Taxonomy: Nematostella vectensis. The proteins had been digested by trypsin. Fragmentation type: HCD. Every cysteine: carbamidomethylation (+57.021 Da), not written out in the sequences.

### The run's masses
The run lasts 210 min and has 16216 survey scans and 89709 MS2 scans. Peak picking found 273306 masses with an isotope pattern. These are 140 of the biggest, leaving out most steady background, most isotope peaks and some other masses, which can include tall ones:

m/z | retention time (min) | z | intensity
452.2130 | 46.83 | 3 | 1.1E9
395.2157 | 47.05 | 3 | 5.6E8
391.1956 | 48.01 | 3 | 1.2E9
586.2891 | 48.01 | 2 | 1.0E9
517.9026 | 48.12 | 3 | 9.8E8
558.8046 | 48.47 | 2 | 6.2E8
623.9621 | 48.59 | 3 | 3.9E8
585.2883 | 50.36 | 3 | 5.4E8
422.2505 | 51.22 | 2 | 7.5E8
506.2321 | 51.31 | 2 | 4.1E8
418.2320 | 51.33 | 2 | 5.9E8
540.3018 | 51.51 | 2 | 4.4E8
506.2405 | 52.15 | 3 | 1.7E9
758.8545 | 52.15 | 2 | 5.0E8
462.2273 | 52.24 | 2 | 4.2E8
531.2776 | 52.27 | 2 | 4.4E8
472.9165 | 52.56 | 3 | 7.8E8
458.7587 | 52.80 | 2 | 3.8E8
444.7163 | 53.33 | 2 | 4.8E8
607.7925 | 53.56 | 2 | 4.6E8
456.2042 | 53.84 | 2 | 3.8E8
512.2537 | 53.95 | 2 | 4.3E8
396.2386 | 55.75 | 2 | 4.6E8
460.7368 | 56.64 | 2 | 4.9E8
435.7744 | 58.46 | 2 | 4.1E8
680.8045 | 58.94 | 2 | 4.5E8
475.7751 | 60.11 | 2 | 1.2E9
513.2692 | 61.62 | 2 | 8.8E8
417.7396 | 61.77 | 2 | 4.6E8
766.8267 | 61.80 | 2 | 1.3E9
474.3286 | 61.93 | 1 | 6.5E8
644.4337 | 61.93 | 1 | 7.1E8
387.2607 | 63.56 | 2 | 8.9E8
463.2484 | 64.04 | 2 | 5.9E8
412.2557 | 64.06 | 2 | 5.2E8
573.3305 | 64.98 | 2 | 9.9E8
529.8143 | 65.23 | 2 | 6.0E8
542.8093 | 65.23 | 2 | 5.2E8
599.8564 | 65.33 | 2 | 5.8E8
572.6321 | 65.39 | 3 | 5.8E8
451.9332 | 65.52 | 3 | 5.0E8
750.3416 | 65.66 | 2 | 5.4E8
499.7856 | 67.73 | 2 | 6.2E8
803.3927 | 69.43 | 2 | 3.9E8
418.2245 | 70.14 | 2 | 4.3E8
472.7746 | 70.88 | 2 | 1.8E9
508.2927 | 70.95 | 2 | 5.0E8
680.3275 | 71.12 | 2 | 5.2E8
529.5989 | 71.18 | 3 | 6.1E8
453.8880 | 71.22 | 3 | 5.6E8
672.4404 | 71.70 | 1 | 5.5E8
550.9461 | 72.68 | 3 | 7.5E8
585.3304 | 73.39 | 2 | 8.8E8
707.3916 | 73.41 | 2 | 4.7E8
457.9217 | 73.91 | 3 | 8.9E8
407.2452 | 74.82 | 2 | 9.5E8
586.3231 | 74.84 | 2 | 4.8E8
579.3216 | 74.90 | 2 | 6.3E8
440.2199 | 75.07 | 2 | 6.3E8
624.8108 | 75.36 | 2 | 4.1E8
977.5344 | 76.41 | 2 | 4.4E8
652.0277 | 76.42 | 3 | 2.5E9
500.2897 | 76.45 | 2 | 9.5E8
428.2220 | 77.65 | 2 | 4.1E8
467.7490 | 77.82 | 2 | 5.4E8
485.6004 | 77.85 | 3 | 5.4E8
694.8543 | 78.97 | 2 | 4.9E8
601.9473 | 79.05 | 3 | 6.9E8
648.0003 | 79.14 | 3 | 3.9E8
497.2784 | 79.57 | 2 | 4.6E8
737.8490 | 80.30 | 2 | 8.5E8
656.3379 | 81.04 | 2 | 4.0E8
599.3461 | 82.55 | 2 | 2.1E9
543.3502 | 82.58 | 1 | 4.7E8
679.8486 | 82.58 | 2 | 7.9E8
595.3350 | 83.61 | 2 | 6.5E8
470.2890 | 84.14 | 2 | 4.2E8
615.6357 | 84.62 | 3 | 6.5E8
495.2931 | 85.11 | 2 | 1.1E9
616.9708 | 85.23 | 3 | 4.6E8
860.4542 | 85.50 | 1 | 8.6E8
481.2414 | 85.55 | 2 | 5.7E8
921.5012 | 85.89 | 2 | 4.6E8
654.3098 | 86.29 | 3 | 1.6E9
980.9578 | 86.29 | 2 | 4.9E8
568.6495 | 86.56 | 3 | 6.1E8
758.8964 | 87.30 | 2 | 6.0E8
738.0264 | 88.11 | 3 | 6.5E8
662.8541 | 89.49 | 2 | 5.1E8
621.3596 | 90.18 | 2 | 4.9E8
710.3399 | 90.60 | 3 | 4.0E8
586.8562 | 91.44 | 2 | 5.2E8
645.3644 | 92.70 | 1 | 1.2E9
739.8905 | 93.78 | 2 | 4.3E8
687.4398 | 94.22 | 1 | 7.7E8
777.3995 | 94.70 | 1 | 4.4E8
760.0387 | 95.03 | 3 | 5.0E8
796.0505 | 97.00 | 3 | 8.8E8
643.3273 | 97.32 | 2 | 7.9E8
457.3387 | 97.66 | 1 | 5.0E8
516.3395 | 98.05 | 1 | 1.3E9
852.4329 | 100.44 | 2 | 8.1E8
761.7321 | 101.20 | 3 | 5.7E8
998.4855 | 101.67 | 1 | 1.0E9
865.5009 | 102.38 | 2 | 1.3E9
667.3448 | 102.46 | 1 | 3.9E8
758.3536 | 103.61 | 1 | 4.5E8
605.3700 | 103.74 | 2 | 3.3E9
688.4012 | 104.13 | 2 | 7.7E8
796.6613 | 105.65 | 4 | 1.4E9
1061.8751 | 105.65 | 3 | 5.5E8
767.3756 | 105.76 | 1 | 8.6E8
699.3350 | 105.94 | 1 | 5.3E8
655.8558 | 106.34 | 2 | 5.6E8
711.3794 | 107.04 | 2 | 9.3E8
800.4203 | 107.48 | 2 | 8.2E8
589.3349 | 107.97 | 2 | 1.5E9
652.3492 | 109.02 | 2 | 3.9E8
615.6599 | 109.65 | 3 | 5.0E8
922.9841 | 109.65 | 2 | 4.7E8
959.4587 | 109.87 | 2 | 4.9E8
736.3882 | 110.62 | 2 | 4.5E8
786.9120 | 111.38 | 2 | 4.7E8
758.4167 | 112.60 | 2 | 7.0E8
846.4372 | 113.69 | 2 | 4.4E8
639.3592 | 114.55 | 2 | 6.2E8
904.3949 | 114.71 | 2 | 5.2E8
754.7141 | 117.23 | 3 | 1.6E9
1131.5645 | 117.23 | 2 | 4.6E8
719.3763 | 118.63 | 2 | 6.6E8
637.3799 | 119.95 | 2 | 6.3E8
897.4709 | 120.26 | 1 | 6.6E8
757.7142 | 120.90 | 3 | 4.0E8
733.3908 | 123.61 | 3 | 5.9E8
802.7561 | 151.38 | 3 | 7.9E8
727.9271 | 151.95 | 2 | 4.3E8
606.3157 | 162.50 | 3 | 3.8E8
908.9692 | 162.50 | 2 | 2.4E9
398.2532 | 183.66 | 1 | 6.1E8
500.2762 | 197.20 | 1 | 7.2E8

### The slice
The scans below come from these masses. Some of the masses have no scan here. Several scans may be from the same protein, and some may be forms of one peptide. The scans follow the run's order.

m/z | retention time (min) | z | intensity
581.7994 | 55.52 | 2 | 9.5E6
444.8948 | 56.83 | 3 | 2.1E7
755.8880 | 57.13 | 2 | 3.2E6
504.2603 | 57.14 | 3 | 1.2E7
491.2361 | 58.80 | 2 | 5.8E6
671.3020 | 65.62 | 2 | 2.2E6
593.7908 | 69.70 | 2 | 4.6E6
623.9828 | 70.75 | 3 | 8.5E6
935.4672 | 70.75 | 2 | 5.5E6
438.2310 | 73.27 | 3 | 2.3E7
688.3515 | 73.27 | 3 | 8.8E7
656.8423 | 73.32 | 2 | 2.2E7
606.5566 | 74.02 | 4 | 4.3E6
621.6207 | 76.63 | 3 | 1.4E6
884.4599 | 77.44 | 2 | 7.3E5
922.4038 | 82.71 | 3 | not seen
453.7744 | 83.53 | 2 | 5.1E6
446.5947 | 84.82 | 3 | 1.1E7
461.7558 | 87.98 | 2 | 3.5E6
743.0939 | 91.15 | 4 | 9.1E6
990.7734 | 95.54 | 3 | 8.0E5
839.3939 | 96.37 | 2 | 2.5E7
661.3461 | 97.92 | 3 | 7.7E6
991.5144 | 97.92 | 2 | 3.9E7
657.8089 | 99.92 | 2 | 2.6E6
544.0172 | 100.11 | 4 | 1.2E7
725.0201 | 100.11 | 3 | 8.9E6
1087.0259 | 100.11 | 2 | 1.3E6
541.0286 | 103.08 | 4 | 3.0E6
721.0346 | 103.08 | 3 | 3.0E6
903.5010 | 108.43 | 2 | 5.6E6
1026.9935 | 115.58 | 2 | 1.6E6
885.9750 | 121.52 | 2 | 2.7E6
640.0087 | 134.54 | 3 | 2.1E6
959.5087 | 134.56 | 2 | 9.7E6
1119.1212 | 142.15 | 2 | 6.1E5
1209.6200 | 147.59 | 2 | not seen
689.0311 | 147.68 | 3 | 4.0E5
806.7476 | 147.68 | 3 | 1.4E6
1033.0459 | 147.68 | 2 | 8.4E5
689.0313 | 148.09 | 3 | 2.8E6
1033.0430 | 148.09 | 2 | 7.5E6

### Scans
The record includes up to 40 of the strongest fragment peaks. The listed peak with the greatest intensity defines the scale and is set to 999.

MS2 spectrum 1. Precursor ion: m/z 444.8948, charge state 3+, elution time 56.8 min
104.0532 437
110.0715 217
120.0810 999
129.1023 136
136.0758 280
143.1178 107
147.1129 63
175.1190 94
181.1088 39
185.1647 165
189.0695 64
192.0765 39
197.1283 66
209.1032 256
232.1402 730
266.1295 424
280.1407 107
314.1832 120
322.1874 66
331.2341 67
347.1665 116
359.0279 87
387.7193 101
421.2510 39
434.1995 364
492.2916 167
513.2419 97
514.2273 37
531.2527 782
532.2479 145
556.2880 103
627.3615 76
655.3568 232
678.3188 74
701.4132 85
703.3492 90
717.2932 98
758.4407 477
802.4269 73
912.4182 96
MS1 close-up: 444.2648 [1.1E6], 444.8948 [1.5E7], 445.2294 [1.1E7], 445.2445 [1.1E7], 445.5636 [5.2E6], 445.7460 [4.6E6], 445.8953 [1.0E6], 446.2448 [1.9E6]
Peak identities: 175.12: y1 +R | 232.14: y2 +G | 347.17: y3 +D | 434.20: y4 +S | 531.25: y5 +P | 266.13: y5^2+ | 678.32: y6 +F | 912.42: y8 +AY | 421.25: b4 | 492.29: b5 +A | 655.36: b6 +Y | 802.43: b7 +F | 513.24: y5-18 | 514.23: y5-17 | 185.16: a2 | 627.36: a6 | 181.11: internal AH-28 | 209.10: internal AH | 280.14: internal AHA | 322.19: internal LAH | 110.07: immonium H | 120.08: immonium F | 136.08: immonium Y
Interpretation: VLAHAYFPSDGR [99%]

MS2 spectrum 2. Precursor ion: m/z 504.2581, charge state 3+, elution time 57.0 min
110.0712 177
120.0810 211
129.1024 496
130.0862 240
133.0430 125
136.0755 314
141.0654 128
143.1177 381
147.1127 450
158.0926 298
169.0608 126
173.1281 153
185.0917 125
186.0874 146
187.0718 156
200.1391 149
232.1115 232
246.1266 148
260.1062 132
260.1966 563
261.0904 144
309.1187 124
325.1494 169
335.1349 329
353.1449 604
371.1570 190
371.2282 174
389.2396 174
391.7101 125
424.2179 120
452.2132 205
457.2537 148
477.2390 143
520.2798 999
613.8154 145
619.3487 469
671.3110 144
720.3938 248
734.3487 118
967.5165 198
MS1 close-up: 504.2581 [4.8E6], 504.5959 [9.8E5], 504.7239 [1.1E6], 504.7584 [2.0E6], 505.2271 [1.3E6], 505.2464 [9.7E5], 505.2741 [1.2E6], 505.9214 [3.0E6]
Peak identities: 147.11: y1 +K | 967.52: y8 | 613.82: y10^2+ +CV | 186.09: b2 +NA | 129.10: y1-18 | 130.09: y1-17 | 200.14: y3-17^2+ | 169.06: b2-17 | 158.09: a2 | 133.04: immonium C(cam) | 136.08: immonium Y
Interpretation: NAVCVTADYTLRK [90%]

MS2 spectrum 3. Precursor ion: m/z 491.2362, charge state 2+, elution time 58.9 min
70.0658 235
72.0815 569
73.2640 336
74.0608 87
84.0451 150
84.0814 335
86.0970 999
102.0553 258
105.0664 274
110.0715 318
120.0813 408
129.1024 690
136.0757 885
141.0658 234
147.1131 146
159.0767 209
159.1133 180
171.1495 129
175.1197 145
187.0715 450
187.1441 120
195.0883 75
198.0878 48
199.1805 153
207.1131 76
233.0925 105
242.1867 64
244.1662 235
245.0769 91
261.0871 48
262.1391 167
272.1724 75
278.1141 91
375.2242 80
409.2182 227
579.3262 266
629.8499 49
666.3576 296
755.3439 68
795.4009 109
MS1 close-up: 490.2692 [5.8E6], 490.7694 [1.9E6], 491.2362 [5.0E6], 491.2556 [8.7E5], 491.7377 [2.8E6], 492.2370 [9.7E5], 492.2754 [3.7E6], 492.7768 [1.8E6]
Peak identities: 175.12: y1 +R | 409.22: y3 +SF | 579.33: y5 +GL | 666.36: y6 +S | 795.40: y7 +E | 187.07: b2 +AD | 159.08: a2 | 84.05: immonium E-18 | 86.10: immonium L/I | 102.06: immonium E | 120.08: immonium F
Interpretation: ADESGLSFR [99%]

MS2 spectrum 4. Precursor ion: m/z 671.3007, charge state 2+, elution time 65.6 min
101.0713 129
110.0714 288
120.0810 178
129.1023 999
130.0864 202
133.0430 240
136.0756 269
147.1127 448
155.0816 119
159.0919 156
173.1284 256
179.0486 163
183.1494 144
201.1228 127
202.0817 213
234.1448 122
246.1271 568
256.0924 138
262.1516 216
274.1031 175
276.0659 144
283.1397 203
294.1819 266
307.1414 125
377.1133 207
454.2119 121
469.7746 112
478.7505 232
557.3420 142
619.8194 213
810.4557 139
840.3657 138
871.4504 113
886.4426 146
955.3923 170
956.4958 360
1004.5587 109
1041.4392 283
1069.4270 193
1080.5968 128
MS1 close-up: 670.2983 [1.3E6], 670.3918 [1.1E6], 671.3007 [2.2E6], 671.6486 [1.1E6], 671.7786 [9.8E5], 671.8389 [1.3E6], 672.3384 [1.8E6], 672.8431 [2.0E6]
Peak identities: 147.11: y1 +K | 307.14: y2 +C | 454.21: y3 +F | 1041.44: y9 | 202.08: b2 +NS | 129.10: y1-18 | 130.09: y1-17 | 283.14: b3-18 | 101.07: immonium Q | 120.08: immonium F | 133.04: immonium C(cam)
Interpretation: NSVGAAQEMFCK [90%]

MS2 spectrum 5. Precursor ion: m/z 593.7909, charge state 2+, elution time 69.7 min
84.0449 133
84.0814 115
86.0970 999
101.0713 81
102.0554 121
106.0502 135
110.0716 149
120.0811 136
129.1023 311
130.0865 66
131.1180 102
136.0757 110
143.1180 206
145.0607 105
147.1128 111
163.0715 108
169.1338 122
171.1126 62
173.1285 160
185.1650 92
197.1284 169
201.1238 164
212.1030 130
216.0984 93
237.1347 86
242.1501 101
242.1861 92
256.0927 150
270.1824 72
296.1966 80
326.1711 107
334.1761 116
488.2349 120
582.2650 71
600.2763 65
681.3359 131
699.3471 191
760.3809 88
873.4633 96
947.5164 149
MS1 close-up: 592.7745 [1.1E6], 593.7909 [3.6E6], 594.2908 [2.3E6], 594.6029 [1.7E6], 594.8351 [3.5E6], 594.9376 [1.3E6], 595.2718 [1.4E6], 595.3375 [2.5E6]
Peak identities: 106.05: y1 +S | 163.07: y2 +G | 488.23: y5 +PVE | 237.13: b2 +VH | 600.28: b5 +FDT | 699.35: b6 +V | 145.06: y2-18 | 582.27: b5-18 | 681.34: b6-18 | 296.20: internal VPV | 326.17: internal PVE | 84.04: immonium E-18 | 102.06: immonium E | 110.07: immonium H | 120.08: immonium F
Interpretation: VHFDTVPVEGS [99%]

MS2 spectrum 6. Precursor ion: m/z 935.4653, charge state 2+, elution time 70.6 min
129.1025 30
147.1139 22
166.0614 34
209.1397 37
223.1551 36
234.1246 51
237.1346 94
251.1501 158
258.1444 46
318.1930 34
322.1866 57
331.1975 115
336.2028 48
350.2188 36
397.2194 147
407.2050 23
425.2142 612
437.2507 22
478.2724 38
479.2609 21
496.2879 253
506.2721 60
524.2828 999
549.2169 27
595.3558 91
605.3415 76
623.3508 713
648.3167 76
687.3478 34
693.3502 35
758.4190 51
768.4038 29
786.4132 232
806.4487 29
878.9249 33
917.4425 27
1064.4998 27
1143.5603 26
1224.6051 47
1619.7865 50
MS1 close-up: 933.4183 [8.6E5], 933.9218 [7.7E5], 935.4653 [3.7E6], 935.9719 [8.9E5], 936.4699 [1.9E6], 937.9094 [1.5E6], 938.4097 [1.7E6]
Peak identities: 147.11: y1 +K | 331.20: y3 +PS | 478.27: y4 +F | 693.35: y7 +GAS | 806.45: y8 +L | 1619.79: y15 | 878.92: y16^2+ +H | 251.15: b2 +LH | 322.19: b3 +A | 1064.50: b9 | 129.10: y1-18 | 223.16: a2
Interpretation: LHAQEEEQVLGASFPSK [90%]

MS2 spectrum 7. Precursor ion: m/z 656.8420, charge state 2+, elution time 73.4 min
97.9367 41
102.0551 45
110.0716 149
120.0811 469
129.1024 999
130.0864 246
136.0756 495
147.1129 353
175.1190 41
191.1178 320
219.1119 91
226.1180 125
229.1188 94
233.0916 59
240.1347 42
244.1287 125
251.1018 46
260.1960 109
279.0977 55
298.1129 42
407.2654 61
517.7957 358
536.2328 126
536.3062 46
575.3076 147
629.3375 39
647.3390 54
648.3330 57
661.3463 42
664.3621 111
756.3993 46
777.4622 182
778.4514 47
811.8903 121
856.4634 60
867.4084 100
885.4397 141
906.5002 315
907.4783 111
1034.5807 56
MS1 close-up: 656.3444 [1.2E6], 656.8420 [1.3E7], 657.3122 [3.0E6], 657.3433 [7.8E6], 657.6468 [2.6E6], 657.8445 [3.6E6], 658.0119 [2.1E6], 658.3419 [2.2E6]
Peak identities: 147.11: y1 +K | 260.20: y2 +L | 407.27: y3 +F | 536.31: y4 +E | 664.36: y5 +Q | 777.46: y6 +I | 906.50: y7 +E | 1034.58: y8 +K | 517.80: y8^2+ | 575.31: y9^2+ +D | 279.10: b2 +YD | 536.23: b4 +KE | 129.10: y1-18 | 130.09: y1-17 | 647.34: y5-17 | 251.10: a2 | 648.33: parent-17^2+ | 244.13: internal DK | 102.06: immonium E | 120.08: immonium F | 136.08: immonium Y
Interpretation: YDKEIQEFLK [99%]

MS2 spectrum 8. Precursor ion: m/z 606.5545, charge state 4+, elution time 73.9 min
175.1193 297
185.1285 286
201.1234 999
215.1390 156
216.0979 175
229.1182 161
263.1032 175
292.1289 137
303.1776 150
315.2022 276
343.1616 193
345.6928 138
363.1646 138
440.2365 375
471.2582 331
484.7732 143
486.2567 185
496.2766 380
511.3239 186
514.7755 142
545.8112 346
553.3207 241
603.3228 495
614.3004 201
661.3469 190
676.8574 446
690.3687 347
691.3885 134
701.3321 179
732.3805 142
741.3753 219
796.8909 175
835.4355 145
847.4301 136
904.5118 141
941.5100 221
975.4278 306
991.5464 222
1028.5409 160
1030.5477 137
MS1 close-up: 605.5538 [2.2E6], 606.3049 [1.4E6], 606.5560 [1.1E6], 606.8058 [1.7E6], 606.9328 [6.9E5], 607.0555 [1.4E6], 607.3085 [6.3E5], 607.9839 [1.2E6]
Peak identities: 175.12: y1 +R | 303.18: y2 +Q | 440.24: y3 +H | 553.32: y4 +L | 345.69: y5^2+ +H | 904.51: y7 +TL | 991.55: y8 +S | 496.28: y8^2+ | 545.81: y9^2+ +V | 603.32: y10^2+ +D | 676.86: y11^2+ +F | 741.38: y12^2+ +E | 229.12: b2 +DI | 486.26: b4 +KE | 732.38: y12-18^2+ | 796.89: y13-17^2+ | 201.12: a2 | 215.14: internal TL | 263.10: internal FD
Interpretation: DIKEPTEQEFDVSTLHLHQR at M+1 [95%]

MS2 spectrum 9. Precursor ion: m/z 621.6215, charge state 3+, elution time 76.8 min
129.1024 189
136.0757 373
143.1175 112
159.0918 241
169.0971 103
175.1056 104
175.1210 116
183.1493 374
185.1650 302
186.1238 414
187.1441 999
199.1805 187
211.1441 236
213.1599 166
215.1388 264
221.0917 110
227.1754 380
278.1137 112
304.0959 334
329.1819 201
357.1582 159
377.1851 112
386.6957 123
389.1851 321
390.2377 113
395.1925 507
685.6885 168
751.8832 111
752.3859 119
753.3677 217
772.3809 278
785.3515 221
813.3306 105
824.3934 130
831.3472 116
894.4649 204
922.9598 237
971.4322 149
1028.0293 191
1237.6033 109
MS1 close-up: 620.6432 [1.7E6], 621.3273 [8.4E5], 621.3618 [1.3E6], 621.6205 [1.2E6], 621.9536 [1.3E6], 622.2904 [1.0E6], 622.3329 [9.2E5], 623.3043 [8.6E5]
Peak identities: 175.12: y1 +R | 785.35: y6 | 971.43: y7 +W | 389.19: b4 | 136.08: immonium Y | 159.09: immonium W
Interpretation: YPGAQEFVWSQEEHR [90%]

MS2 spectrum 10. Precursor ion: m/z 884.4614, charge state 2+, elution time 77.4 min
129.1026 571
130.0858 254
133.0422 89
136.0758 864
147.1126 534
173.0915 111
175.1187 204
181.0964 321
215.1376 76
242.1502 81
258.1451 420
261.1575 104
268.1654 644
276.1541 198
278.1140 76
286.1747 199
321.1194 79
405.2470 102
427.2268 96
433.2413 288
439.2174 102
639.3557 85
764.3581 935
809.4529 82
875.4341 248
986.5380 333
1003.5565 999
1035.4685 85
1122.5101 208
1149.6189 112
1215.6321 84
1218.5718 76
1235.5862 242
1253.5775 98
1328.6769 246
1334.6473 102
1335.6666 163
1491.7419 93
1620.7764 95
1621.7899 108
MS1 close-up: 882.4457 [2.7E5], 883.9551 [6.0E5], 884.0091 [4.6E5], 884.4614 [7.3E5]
Peak identities: 147.11: y1 +K | 276.15: y2 +E | 439.22: y3 +Y | 764.36: y6 +PNN | 1035.47: y8 +RD | 1122.51: y9 +S | 1235.59: y10 +L | 1334.65: y11 +V | 173.09: b2 +AT | 286.17: b3 +L | 433.24: b4 +F | 1003.56: b9 | 1328.68: b12 +PNN | 1491.74: b13 +Y | 1620.78: b14 +E | 129.10: y1-18 | 130.09: y1-17 | 258.15: y2-18 | 1218.57: y10-17 | 268.17: b3-18 | 986.54: b9-17 | 405.25: a4 | 875.43: parent-17^2+ | 215.14: internal TL | 261.16: internal LF | 278.11: internal NY | 136.08: immonium Y | 1621.79: b14 isotope
Interpretation: ATLFVLSRDPNNYEK at M+1 [99%]

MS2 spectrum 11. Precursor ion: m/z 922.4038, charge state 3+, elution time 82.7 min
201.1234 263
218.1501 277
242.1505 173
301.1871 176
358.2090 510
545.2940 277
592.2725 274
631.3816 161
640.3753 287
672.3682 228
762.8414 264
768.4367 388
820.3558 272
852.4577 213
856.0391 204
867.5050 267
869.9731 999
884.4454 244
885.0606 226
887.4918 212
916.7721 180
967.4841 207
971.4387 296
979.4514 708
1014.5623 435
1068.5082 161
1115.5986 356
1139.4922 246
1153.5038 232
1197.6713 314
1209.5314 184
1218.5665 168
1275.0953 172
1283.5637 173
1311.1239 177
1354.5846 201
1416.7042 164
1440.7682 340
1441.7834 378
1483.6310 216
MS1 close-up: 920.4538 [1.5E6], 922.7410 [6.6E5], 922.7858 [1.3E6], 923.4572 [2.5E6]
Peak identities: 301.19: y3 +PGK | 358.21: y4 +G | 979.45: y9 | 1139.49: y10 +C | 1354.58: y12 +SQ | 1483.63: y13 +E | 1209.53: y23^2+ | 201.12: b2 +IS | 592.27: b12^2+
Interpretation: ISFGSGAHMGTHVESQCPFDFDGPGK [90%]

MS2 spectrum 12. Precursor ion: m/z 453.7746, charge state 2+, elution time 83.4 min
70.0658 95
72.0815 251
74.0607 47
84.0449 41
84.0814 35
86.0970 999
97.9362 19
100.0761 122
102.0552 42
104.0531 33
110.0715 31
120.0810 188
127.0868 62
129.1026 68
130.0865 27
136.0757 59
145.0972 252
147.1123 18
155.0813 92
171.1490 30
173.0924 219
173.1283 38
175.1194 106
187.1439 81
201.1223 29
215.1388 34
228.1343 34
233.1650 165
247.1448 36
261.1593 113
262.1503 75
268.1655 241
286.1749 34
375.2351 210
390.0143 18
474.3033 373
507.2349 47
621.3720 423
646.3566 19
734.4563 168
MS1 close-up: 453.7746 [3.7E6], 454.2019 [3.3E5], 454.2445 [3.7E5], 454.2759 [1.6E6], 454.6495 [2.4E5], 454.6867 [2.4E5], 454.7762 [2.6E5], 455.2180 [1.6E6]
Peak identities: 175.12: y1 +R | 262.15: y2 +S | 375.24: y3 +L | 474.30: y4 +V | 621.37: y5 +F | 734.46: y6 +L | 173.09: b2 +AT | 286.17: b3 +L | 155.08: b2-18 | 268.17: b3-18 | 145.10: a2 | 173.13: internal LS-28 | 187.14: internal TL-28 | 201.12: internal LS | 215.14: internal TL | 233.17: internal LF-28 | 247.14: internal FV | 261.16: internal LF | 72.08: immonium V | 74.06: immonium T | 86.10: immonium L/I | 120.08: immonium F
Interpretation: ATLFVLSR [99%]

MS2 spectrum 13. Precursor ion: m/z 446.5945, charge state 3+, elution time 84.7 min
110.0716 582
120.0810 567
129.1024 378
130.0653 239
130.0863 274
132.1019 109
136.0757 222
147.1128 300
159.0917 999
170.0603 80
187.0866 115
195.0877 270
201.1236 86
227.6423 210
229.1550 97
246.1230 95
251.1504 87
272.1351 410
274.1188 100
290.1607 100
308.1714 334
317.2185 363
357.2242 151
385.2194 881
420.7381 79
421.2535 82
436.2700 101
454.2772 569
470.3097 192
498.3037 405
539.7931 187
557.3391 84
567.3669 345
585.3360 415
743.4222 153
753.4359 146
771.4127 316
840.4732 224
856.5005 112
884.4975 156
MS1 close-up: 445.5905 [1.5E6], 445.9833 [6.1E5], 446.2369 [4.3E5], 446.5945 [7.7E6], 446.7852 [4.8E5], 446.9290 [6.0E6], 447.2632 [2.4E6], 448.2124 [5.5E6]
Peak identities: 147.11: y1 +K | 454.28: y4 +GLH | 227.64: y4^2+ | 567.37: y5 +L | 753.44: y6 +W | 585.34: b5 | 771.41: b6 +W | 884.50: b7 +L | 129.10: y1-18 | 130.09: y1-17 | 743.42: a6 | 251.15: internal LH | 308.17: internal GLH | 421.25: internal LGLH | 110.07: immonium H | 159.09: immonium W
Interpretation: LNIMIWLGLHK [50%]; alternatively LRSLSASM[Oxidation]SLKK at M+1 [20%]
More than one sequence is compatible with the scan.

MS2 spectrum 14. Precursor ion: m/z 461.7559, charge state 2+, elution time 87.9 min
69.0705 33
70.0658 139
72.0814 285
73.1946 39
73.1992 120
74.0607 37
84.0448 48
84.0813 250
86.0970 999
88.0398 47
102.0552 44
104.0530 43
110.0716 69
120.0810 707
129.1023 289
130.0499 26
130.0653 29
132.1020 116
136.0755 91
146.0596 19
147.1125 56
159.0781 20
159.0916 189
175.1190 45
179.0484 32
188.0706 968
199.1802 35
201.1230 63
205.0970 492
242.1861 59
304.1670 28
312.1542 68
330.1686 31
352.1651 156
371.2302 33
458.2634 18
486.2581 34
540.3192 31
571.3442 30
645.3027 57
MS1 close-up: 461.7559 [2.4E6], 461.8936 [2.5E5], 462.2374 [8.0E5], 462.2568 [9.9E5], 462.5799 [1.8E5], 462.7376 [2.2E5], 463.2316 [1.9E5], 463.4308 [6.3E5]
Peak identities: 205.10: y1 +W | 352.17: y2 +F | 242.19: b2 +LK | 371.23: b3 +E | 571.34: b5 +TV | 201.12: internal TV | 312.15: internal ETV-18 | 330.17: internal ETV | 458.26: internal KETV | 72.08: immonium V | 74.06: immonium T | 84.04: immonium E-18 | 84.08: immonium K-17 | 86.10: immonium L/I | 102.06: immonium E | 120.08: immonium F | 159.09: immonium W
Interpretation: LKETVFW [90%]

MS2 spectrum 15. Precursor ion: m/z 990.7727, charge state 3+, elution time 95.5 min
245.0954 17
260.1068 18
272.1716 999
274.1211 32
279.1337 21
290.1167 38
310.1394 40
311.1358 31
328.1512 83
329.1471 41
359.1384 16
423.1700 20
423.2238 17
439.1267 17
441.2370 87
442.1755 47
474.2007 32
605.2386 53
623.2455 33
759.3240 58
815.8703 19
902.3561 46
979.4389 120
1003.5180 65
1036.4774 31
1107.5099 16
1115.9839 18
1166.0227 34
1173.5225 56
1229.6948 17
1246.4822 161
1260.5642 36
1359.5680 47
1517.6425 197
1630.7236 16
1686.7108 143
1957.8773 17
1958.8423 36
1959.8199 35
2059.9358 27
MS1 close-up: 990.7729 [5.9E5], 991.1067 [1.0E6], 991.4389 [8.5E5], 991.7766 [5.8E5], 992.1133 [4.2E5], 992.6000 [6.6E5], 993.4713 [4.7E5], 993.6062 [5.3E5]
Peak identities: 272.17: y2 +PR | 1173.52: y10 | 1260.56: y11 +S | 1517.64: y13 +PC | 759.32: y13^2+ | 1630.72: y14 +L | 815.87: y14^2+ | 1957.88: y17 +PTE | 979.44: y17^2+ | 1115.98: y19^2+ +CL | 290.12: b3 +SAM | 359.14: b4-18 | 623.25: b6-18 | 260.11: internal VC | 274.12: internal CL | 310.14: internal PTE-18 | 328.15: internal PTE | 423.17: internal YVC | 441.24: internal LPTE | 442.18: internal PCSP
Interpretation: SAMSTYVCLPTELPCSPTSSNHYDPR [90%]

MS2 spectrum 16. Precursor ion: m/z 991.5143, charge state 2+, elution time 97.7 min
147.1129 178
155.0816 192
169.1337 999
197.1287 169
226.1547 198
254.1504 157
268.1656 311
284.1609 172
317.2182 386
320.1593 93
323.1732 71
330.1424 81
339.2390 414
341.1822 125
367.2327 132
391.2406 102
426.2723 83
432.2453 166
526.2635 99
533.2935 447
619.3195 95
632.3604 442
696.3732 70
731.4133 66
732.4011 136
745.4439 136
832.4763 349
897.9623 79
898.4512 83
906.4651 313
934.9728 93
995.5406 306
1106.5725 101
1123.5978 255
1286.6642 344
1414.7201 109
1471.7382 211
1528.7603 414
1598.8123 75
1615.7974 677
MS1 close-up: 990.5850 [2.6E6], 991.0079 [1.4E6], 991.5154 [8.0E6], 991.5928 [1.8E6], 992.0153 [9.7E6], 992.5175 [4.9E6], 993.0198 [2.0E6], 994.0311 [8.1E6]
Peak identities: 147.11: y1 +K | 317.22: y3 +GL | 432.25: y4 +D | 533.29: y5 +T | 632.36: y6 +V | 745.44: y7 +I | 832.48: y8 +S | 995.54: y9 +Y | 1123.60: y10 +Q | 1286.66: y11 +Y | 1414.72: y12 +Q | 1471.74: y13 +G | 1528.76: y14 +G | 1615.80: y15 +S | 906.47: y17^2+ +PV | 934.97: y18^2+ +G | 268.17: b3 +LGP | 367.23: b4 +V | 696.37: b8 | 1106.57: y10-17 | 339.24: a4 | 155.08: internal GP | 169.13: internal PV-28 | 197.13: internal PV | 254.15: internal GPV | 284.16: internal PVS | 330.14: internal SGGQ | 341.18: internal GPVS | 526.26: internal PVSGGQ
Interpretation: LGPVSGGQYQYSIVTDGLK [99%]

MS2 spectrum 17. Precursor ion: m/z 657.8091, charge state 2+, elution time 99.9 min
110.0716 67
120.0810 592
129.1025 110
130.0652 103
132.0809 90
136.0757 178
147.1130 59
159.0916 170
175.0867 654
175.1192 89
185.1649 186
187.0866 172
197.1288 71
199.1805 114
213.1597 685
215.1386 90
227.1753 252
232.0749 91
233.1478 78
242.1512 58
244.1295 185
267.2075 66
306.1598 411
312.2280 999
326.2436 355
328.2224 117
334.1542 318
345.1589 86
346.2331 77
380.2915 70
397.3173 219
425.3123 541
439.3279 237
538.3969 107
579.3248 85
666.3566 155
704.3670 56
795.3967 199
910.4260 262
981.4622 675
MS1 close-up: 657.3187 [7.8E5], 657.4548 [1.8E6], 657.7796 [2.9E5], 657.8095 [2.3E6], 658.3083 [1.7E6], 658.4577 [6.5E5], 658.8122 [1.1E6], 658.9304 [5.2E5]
Against scan 3, this peptide measures about 333.15 Da heavier. Recurring here: scan 3's y1, y5, y6 and y7.
Peak identities: 175.12: y1 +R | 579.32: y5 | 666.36: y6 +S | 795.40: y7 +E | 910.43: y8 +D | 981.46: y9 +A | 334.15: b2 +FW | 306.16: a2 | 120.08: immonium F | 159.09: immonium W
Interpretation: FWADESGLSFR [99%]

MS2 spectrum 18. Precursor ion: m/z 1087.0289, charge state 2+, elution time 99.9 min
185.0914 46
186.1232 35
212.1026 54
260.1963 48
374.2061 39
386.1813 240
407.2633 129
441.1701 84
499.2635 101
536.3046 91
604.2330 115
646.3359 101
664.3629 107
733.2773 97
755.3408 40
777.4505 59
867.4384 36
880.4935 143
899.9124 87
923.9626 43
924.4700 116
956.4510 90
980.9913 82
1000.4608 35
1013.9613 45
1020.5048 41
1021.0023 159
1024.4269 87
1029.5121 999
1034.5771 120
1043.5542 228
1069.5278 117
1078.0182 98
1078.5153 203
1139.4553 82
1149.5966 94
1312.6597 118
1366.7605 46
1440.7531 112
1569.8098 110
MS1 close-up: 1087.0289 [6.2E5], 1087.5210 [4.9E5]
Against scan 7, this peptide measures about 860.37 Da heavier. Shared peaks include scan 7's y2, y3, y4, y5, y6 and y8. Shifted by that mass: that scan's b2 to 1139.46 (b9 here).
Peak identities: 260.20: y2 +LK | 407.26: y3 +F | 536.30: y4 +E | 664.36: y5 +Q | 777.45: y6 +I | 1034.58: y8 +KE | 1149.60: y9 +D | 1312.66: y10 +Y | 1440.75: y11 +K | 1569.81: y12 +E | 923.96: y14^2+ +NY | 980.99: y15^2+ +N | 1029.51: y16^2+ +P | 441.17: b4 | 604.23: b5 +Y | 733.28: b6 +E | 1024.43: b8 +KY | 1139.46: b9 +D | 755.34: b12^2+ +KEI | 1013.96: b16^2+ | 1020.50: y16-18^2+ | 1021.00: y16-17^2+ | 185.09: a2 | 1078.02: parent-18^2+ | 1078.52: parent-17^2+ | 212.10: internal PN
Interpretation: DPNNYEKYDKEIQEFLK [99%]

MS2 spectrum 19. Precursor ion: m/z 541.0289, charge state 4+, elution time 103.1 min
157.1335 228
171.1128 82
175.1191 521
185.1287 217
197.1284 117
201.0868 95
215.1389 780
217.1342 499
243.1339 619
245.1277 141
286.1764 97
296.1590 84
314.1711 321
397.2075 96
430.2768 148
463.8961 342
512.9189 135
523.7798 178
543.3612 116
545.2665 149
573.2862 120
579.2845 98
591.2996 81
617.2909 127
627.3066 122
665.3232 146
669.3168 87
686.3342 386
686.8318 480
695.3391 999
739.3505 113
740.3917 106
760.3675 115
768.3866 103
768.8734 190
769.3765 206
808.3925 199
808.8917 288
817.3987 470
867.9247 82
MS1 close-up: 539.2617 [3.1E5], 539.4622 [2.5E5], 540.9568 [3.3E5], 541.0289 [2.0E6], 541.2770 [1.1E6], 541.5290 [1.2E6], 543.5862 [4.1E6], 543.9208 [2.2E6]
Peak identities: 175.12: y1 +R | 591.30: y4 +EMR | 296.16: y4^2+ | 523.78: y8^2+ | 695.34: y11^2+ +PMD | 463.90: y11^3+ | 768.87: y12^2+ +F | 512.92: y12^3+ | 817.40: y13^2+ +P | 545.27: y13^3+ | 867.92: y14^2+ +T | 243.13: b2 +LE | 314.17: b3 +A | 686.33: y11-18^2+ | 686.83: y11-17^2+ | 760.37: y12-17^2+ | 808.39: y13-18^2+ | 808.89: y13-17^2+ | 215.14: a2 | 286.18: a3 | 157.13: internal AL-28 | 185.13: internal AL | 201.09: internal EA | 217.13: internal PF-28 | 245.13: internal PF | 769.38: y12^2+ isotope
Interpretation: LEALTPFPMDAIRDEMRR [99%]

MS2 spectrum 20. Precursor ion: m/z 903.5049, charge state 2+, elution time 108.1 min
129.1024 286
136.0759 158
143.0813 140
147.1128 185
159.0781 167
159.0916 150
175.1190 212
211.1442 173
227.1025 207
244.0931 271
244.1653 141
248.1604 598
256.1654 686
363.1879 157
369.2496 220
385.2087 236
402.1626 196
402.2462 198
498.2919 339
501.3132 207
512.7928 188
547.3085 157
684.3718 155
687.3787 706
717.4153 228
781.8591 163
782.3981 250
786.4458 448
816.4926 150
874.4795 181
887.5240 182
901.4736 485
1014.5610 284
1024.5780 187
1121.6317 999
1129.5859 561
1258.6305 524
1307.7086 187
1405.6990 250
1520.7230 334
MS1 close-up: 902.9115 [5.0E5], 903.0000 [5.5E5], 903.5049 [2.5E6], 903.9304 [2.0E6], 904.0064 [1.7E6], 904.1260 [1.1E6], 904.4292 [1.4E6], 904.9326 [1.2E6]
Peak identities: -
Interpretation: unidentified

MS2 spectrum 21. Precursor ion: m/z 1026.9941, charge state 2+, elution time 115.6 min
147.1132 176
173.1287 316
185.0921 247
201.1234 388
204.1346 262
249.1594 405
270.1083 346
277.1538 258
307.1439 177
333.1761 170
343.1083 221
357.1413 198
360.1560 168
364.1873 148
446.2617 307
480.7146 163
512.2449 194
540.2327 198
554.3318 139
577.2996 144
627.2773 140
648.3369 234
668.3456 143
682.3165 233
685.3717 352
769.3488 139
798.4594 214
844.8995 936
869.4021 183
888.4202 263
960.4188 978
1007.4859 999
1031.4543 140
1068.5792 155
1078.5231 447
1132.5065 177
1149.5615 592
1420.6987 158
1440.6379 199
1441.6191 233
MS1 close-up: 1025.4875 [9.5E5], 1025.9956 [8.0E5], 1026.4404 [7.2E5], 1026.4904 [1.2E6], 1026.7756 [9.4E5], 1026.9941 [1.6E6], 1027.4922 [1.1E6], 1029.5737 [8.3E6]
Peak identities: 147.11: y1 +K | 204.13: y2 +G | 333.18: y3 +E | 446.26: y4 +L | 577.30: y5 +M | 648.34: y6 +A | 1007.49: y9 +PFD | 1078.52: y10 +A | 1149.56: y11 +A | 844.90: y18^2+ | 888.42: y19^2+ +S | 277.15: b2 +YI | 364.19: b3 +S | 249.16: a2 | 173.13: internal IS-28 | 185.09: internal SP | 201.12: internal IS | 270.11: internal PGD | 357.14: internal SPGD | 360.16: internal PFD
Interpretation: YISPGDGGGVAAPFDAMLEGK at M+1 [99%]

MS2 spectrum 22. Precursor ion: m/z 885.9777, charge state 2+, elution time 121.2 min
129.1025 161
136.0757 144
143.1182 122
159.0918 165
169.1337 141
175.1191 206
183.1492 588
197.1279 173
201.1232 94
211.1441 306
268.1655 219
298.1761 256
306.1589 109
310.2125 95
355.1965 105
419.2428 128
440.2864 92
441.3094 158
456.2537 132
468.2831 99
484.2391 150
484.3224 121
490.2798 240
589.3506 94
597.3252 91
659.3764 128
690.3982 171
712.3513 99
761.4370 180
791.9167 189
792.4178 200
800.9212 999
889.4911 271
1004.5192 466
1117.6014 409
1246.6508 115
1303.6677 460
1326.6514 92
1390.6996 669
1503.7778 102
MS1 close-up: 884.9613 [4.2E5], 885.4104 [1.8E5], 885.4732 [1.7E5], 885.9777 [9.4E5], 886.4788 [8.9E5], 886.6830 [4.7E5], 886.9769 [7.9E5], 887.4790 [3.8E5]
Peak identities: 175.12: y1 +R | 306.16: y2 +M | 419.24: y3 +L | 490.28: y4 +A | 589.35: y5 +V | 690.40: y6 +T | 761.44: y7 +A | 889.49: y8 +Q | 1004.52: y9 +D | 1117.60: y10 +L | 1246.65: y11 +E | 1303.67: y12 +G | 1390.70: y13 +S | 1503.78: y14 +L | 800.92: y15^2+ +P | 268.17: b3 +GLP | 468.28: b5 +LS | 791.92: y15-18^2+ | 143.12: a2 | 440.29: a5 | 183.15: internal LP-28 | 201.12: internal LS | 211.14: internal LP | 298.18: internal PLS | 355.20: internal PLSG | 484.24: internal PLSGE | 597.33: internal PLSGEL | 792.42: y15-18^2+ isotope
Interpretation: GLPLSGELDQATVALMR [99%]

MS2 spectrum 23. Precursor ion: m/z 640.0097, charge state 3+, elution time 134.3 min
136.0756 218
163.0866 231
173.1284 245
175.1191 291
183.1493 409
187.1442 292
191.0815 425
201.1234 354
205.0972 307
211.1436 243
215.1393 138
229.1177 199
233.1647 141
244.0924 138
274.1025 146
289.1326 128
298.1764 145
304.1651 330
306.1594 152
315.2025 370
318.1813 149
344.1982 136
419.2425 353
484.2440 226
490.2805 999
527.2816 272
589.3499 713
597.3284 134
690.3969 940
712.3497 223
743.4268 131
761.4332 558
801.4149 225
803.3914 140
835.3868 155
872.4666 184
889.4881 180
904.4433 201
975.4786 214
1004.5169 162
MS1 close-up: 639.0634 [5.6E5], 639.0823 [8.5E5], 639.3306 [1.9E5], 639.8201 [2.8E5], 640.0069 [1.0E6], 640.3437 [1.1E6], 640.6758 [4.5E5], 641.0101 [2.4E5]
Compared with scan 22, the neutral mass is about 147.07 Da heavier. Shared peaks include that scan's y2, y3, y4, y5, y6, y7, y8 and y9.
Peak identities: 175.12: y1 +R | 306.16: y2 +M | 419.24: y3 +L | 490.28: y4 +A | 589.35: y5 +V | 690.40: y6 +T | 761.43: y7 +A | 889.49: y8 +Q | 1004.52: y9 +D | 205.10: b2 +FG | 318.18: b3 +L | 801.41: b8 | 289.13: y2-17 | 743.43: y7-18 | 872.47: y8-17 | 173.13: internal LS-28 | 183.15: internal LP-28 | 201.12: internal LS | 211.14: internal LP | 229.12: internal LD | 244.09: internal DQ | 274.10: internal SGE | 298.18: internal PLS | 484.24: internal PLSGE | 597.33: internal PLSGEL
Interpretation: FGLPLSGELDQATVALMR [99%]

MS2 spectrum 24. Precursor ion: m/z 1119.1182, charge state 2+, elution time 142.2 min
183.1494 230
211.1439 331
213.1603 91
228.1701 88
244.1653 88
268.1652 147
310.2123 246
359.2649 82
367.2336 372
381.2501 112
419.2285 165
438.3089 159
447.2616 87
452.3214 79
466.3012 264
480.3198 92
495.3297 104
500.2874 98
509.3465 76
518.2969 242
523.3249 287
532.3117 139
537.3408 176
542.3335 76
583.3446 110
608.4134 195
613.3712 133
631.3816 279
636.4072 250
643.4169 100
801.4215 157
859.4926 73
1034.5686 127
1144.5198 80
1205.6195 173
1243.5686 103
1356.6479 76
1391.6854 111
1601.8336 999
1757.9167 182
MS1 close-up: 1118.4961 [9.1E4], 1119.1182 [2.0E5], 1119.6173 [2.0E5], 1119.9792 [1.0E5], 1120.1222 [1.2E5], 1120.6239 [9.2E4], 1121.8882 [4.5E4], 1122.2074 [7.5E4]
Peak identities: 359.26: y3 +LVK | 643.42: y6 +NAV | 1205.62: y11 | 1391.69: y12 +W | 1601.83: y14 +PL | 801.42: y14^2+ | 1757.92: y16 +GV | 268.17: b3 +GIP | 381.25: b4 +L | 480.32: b5 +V | 537.34: b6 +G | 636.41: b7 +V | 228.17: y2-18 | 452.32: a5 | 509.35: a6 | 608.41: a7 | 310.21: internal PLV | 367.23: internal PLVG | 466.30: internal PLVGV
Interpretation: GIPLVGVPLWGDQFDNAVLVK [90%]

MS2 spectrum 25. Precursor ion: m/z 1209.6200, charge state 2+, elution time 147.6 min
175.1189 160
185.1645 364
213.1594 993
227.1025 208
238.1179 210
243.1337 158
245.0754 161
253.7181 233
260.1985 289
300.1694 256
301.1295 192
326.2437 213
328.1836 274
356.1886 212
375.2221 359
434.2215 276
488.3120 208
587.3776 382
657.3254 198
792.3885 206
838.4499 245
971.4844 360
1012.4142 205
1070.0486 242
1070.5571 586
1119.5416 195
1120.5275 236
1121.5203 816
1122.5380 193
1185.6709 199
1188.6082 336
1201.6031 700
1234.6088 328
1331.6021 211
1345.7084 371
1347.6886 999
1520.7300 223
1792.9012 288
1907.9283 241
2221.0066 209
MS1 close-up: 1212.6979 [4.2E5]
Peak identities: 434.22: y4 | 792.39: y7 +NML | 1121.52: y10 +EEA | 1234.61: y11 +L | 1347.69: y12 +L | 213.16: b2 +VI | 326.24: b3 +I | 971.48: b8 | 1070.56: b9 +V | 838.45: b7-18 | 185.16: a2 | 243.13: internal LE | 245.08: internal ED | 300.17: internal IW | 301.13: internal WN
Interpretation: VIIWNTEDVLLEEANMLTGEK at M+1 [90%]

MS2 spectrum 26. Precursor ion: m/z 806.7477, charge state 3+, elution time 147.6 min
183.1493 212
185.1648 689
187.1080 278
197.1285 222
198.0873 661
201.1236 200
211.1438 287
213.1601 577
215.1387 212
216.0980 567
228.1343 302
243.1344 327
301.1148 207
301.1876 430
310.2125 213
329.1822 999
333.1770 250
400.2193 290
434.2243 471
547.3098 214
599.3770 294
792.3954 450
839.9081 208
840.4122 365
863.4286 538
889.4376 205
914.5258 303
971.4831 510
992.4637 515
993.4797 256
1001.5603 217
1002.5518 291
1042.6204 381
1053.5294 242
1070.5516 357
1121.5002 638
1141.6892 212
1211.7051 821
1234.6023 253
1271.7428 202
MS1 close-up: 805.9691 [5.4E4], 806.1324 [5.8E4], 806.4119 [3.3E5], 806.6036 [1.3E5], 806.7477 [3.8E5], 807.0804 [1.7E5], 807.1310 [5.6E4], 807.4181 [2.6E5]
Peak identities: 333.18: y3 +GEK | 434.22: y4 +T | 547.31: y5 +L | 792.40: y7 +NM | 863.43: y8 +A | 992.46: y9 +E | 1234.60: y11 +LE | 213.16: b2 +VI | 971.48: b8 | 1070.55: b9 +V | 1053.53: b9-17 | 185.16: a2
Interpretation: VIIWNTEDVLLEEANMLTGEK at M+1 [99%]

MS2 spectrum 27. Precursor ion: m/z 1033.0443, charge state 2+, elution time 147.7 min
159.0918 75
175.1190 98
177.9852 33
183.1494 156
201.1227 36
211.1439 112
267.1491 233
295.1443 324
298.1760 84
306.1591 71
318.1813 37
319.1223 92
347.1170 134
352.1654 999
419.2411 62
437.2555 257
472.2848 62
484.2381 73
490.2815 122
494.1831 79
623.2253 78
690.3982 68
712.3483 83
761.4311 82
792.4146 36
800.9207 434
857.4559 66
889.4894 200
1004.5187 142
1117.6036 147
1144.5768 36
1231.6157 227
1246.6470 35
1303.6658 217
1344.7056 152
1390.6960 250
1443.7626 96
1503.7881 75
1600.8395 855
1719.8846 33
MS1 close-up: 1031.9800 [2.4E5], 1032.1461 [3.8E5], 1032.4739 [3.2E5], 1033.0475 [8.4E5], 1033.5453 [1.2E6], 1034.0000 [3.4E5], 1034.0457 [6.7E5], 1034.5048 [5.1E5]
Against scan 23, the neutral mass is about 147.07 Da heavier. Recurring here: scan 23's y1, y2, y3, y4, y6, y7, y8 and y9. Moved by the same mass: scan 23's b2 to 352.17 (b3 here).
Peak identities: 175.12: y1 +R | 306.16: y2 +M | 419.24: y3 +L | 490.28: y4 +A | 690.40: y6 +TV | 761.43: y7 +A | 889.49: y8 +Q | 1004.52: y9 +D | 1117.60: y10 +L | 1246.65: y11 +E | 1303.67: y12 +G | 1390.70: y13 +S | 1503.79: y14 +L | 1600.84: y15 +P | 800.92: y15^2+ | 857.46: y16^2+ +L | 295.14: b2 +FF | 352.17: b3 +G | 792.41: y15-17^2+ | 267.15: a2 | 183.15: internal LP-28 | 201.12: internal LS | 211.14: internal LP | 298.18: internal PLS | 318.18: internal FGL | 484.24: internal PLSGE
Interpretation: FFGLPLSGELDQATVALMR [99%]

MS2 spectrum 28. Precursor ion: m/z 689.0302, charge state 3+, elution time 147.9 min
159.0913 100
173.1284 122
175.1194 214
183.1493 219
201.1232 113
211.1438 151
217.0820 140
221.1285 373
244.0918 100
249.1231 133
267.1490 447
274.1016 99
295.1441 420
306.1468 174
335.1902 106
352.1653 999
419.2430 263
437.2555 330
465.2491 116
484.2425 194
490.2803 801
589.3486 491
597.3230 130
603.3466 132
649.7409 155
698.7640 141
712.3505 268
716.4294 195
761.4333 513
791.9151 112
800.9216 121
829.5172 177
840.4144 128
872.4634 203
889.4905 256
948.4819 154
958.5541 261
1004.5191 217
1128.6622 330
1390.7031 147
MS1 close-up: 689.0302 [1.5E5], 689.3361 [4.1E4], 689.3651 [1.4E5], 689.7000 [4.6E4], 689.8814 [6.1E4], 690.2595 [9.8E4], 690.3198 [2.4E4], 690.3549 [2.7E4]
The same neutral mass as scan 27, at another charge and at about the same time. The peaks in common include scan 27's y1, y3, y4, y7, y8, y9, y13 and y15^2+.
Peak identities: 175.12: y1 +R | 419.24: y3 +LM | 490.28: y4 +A | 589.35: y5 +V | 761.43: y7 +AT | 889.49: y8 +Q | 1004.52: y9 +D | 1390.70: y13 | 800.92: y15^2+ +PL | 295.14: b2 +FF | 352.17: b3 +G | 465.25: b4 +L | 948.48: b9 | 872.46: y8-17 | 791.92: y15-18^2+ | 267.15: a2 | 437.26: a4 | 173.13: internal LS-28 | 183.15: internal LP-28 | 201.12: internal LS | 211.14: internal LP | 244.09: internal DQ | 274.10: internal SGE | 484.24: internal PLSGE | 597.32: internal PLSGEL
Interpretation: FFGLPLSGELDQATVALMR [99%]

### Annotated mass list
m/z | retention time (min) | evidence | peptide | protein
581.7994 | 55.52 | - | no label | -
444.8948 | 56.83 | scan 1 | VLAHAYFPSDGR | Peptidase metallopeptidase domain-containing protein (A7RPC7)
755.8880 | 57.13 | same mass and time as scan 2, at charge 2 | NAVCVTADYTLRK | Lipocalin/cytosolic fatty-acid binding domain-containing protein (A7SH61)
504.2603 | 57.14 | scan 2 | NAVCVTADYTLRK | Lipocalin/cytosolic fatty-acid binding domain-containing protein (A7SH61)
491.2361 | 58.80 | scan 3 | ADESGLSFR | Peptidase metallopeptidase domain-containing protein (A7RPC7)
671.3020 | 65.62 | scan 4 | NSVGAAQEMFCK | Glucuronosyltransferase (A7SFQ4)
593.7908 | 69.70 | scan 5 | VHFDTVPVEGS | Lipocalin/cytosolic fatty-acid binding domain-containing protein (A7SH61)
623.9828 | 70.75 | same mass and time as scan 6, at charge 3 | LHAQEEEQVLGASFPSK | Transketolase-like pyrimidine-binding domain-containing protein (A7RZQ9)
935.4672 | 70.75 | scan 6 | LHAQEEEQVLGASFPSK | Transketolase-like pyrimidine-binding domain-containing protein (A7RZQ9)
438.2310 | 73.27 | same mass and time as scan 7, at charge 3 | YDKEIQEFLK | Lipocalin/cytosolic fatty-acid binding domain-containing protein (A7SH61)
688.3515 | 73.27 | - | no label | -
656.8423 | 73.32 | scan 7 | YDKEIQEFLK | Lipocalin/cytosolic fatty-acid binding domain-containing protein (A7SH61)
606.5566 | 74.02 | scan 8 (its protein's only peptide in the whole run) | DIKEPTEQEFDVSTLHLHQR at M+1 | Peptidase S1 domain-containing protein (A7SXH0) (rests on one peptide)
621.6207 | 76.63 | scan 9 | YPGAQEFVWSQEEHR | Transketolase-like pyrimidine-binding domain-containing protein (A7RZQ9)
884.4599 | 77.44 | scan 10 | ATLFVLSRDPNNYEK at M+1 | Lipocalin/cytosolic fatty-acid binding domain-containing protein (A7SH61)
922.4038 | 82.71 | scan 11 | ISFGSGAHMGTHVESQCPFDFDGPGK | Peptidase metallopeptidase domain-containing protein (A7RPC7)
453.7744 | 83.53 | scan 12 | ATLFVLSR | Lipocalin/cytosolic fatty-acid binding domain-containing protein (A7SH61)
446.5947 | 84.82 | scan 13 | LNIMIWLGLHK (uncertain) | C2 domain-containing protein (A7RLZ1), if the peptide is right
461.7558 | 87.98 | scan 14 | LKETVFW | Glucuronosyltransferase (A7SFQ4)
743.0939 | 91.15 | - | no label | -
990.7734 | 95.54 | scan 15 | SAMSTYVCLPTELPCSPTSSNHYDPR | Uncharacterized protein (A7SAP7)
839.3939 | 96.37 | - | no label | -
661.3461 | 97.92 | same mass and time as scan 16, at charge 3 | LGPVSGGQYQYSIVTDGLK | Lipocalin/cytosolic fatty-acid binding domain-containing protein (A7SH61)
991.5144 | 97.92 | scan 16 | LGPVSGGQYQYSIVTDGLK | Lipocalin/cytosolic fatty-acid binding domain-containing protein (A7SH61)
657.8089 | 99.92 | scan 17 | FWADESGLSFR | Peptidase metallopeptidase domain-containing protein (A7RPC7)
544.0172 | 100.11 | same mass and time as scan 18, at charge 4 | DPNNYEKYDKEIQEFLK | Lipocalin/cytosolic fatty-acid binding domain-containing protein (A7SH61)
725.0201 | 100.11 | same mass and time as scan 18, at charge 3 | DPNNYEKYDKEIQEFLK | Lipocalin/cytosolic fatty-acid binding domain-containing protein (A7SH61)
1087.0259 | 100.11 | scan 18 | DPNNYEKYDKEIQEFLK | Lipocalin/cytosolic fatty-acid binding domain-containing protein (A7SH61)
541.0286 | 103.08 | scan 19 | LEALTPFPMDAIRDEMRR | Transketolase-like pyrimidine-binding domain-containing protein (A7RZQ9)
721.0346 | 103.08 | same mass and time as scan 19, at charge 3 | LEALTPFPMDAIRDEMRR | Transketolase-like pyrimidine-binding domain-containing protein (A7RZQ9)
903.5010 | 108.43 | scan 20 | no label | -
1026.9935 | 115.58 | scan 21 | YISPGDGGGVAAPFDAMLEGK at M+1 | C2 domain-containing protein (A7RLZ1)
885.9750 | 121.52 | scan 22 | GLPLSGELDQATVALMR | Peptidase metallopeptidase domain-containing protein (A7RPC7)
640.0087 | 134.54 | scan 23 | FGLPLSGELDQATVALMR | Peptidase metallopeptidase domain-containing protein (A7RPC7)
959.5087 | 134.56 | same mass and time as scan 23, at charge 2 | FGLPLSGELDQATVALMR | Peptidase metallopeptidase domain-containing protein (A7RPC7)
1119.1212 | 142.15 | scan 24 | GIPLVGVPLWGDQFDNAVLVK | Glucuronosyltransferase (A7SFQ4)
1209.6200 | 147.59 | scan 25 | VIIWNTEDVLLEEANMLTGEK at M+1 | C2 domain-containing protein (A7RLZ1)
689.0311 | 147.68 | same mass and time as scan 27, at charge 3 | FFGLPLSGELDQATVALMR | Peptidase metallopeptidase domain-containing protein (A7RPC7)
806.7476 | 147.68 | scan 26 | VIIWNTEDVLLEEANMLTGEK at M+1 | C2 domain-containing protein (A7RLZ1)
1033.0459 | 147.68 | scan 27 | FFGLPLSGELDQATVALMR | Peptidase metallopeptidase domain-containing protein (A7RPC7)
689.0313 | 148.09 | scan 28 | FFGLPLSGELDQATVALMR | Peptidase metallopeptidase domain-containing protein (A7RPC7)
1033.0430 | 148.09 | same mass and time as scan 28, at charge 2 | FFGLPLSGELDQATVALMR | Peptidase metallopeptidase domain-containing protein (A7RPC7)

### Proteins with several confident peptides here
- Scans 1, 3, 11, 17, 22, 23, 27 and 28: 7 peptides of Peptidase metallopeptidase domain-containing protein (NEMVEDRAFT_v1g88668, A7RPC7). These scans cover residues 7-25, 80-90 and 102-139 of its 210 residues.
- Scans 2, 5, 7, 10, 12, 16 and 18: 7 peptides of Lipocalin/cytosolic fatty-acid binding domain-containing protein (NEMVEDRAFT_v1g170611, A7SH61). These scans cover residues 50-62, 101-111 and 117-160 of its 199 residues.
- Scans 4, 14 and 24: 3 peptides of Glucuronosyltransferase (NEMVEDRAFT_v1g116699, A7SFQ4). These scans cover residues 81-92, 291-297 and 349-369 of its 491 residues.
- Scans 6, 9 and 19: 3 peptides of Transketolase-like pyrimidine-binding domain-containing protein (NEMVEDRAFT_v1g183837, A7RZQ9). These scans cover residues 290-322 and 360-376 of its 379 residues.
- Scans 21, 25 and 26: 2 peptides of C2 domain-containing protein (NEMVEDRAFT_v1g86315, A7RLZ1). These scans cover residues 218-238 and 1724-1744 of its 1985 residues. Scan 13 may belong here too.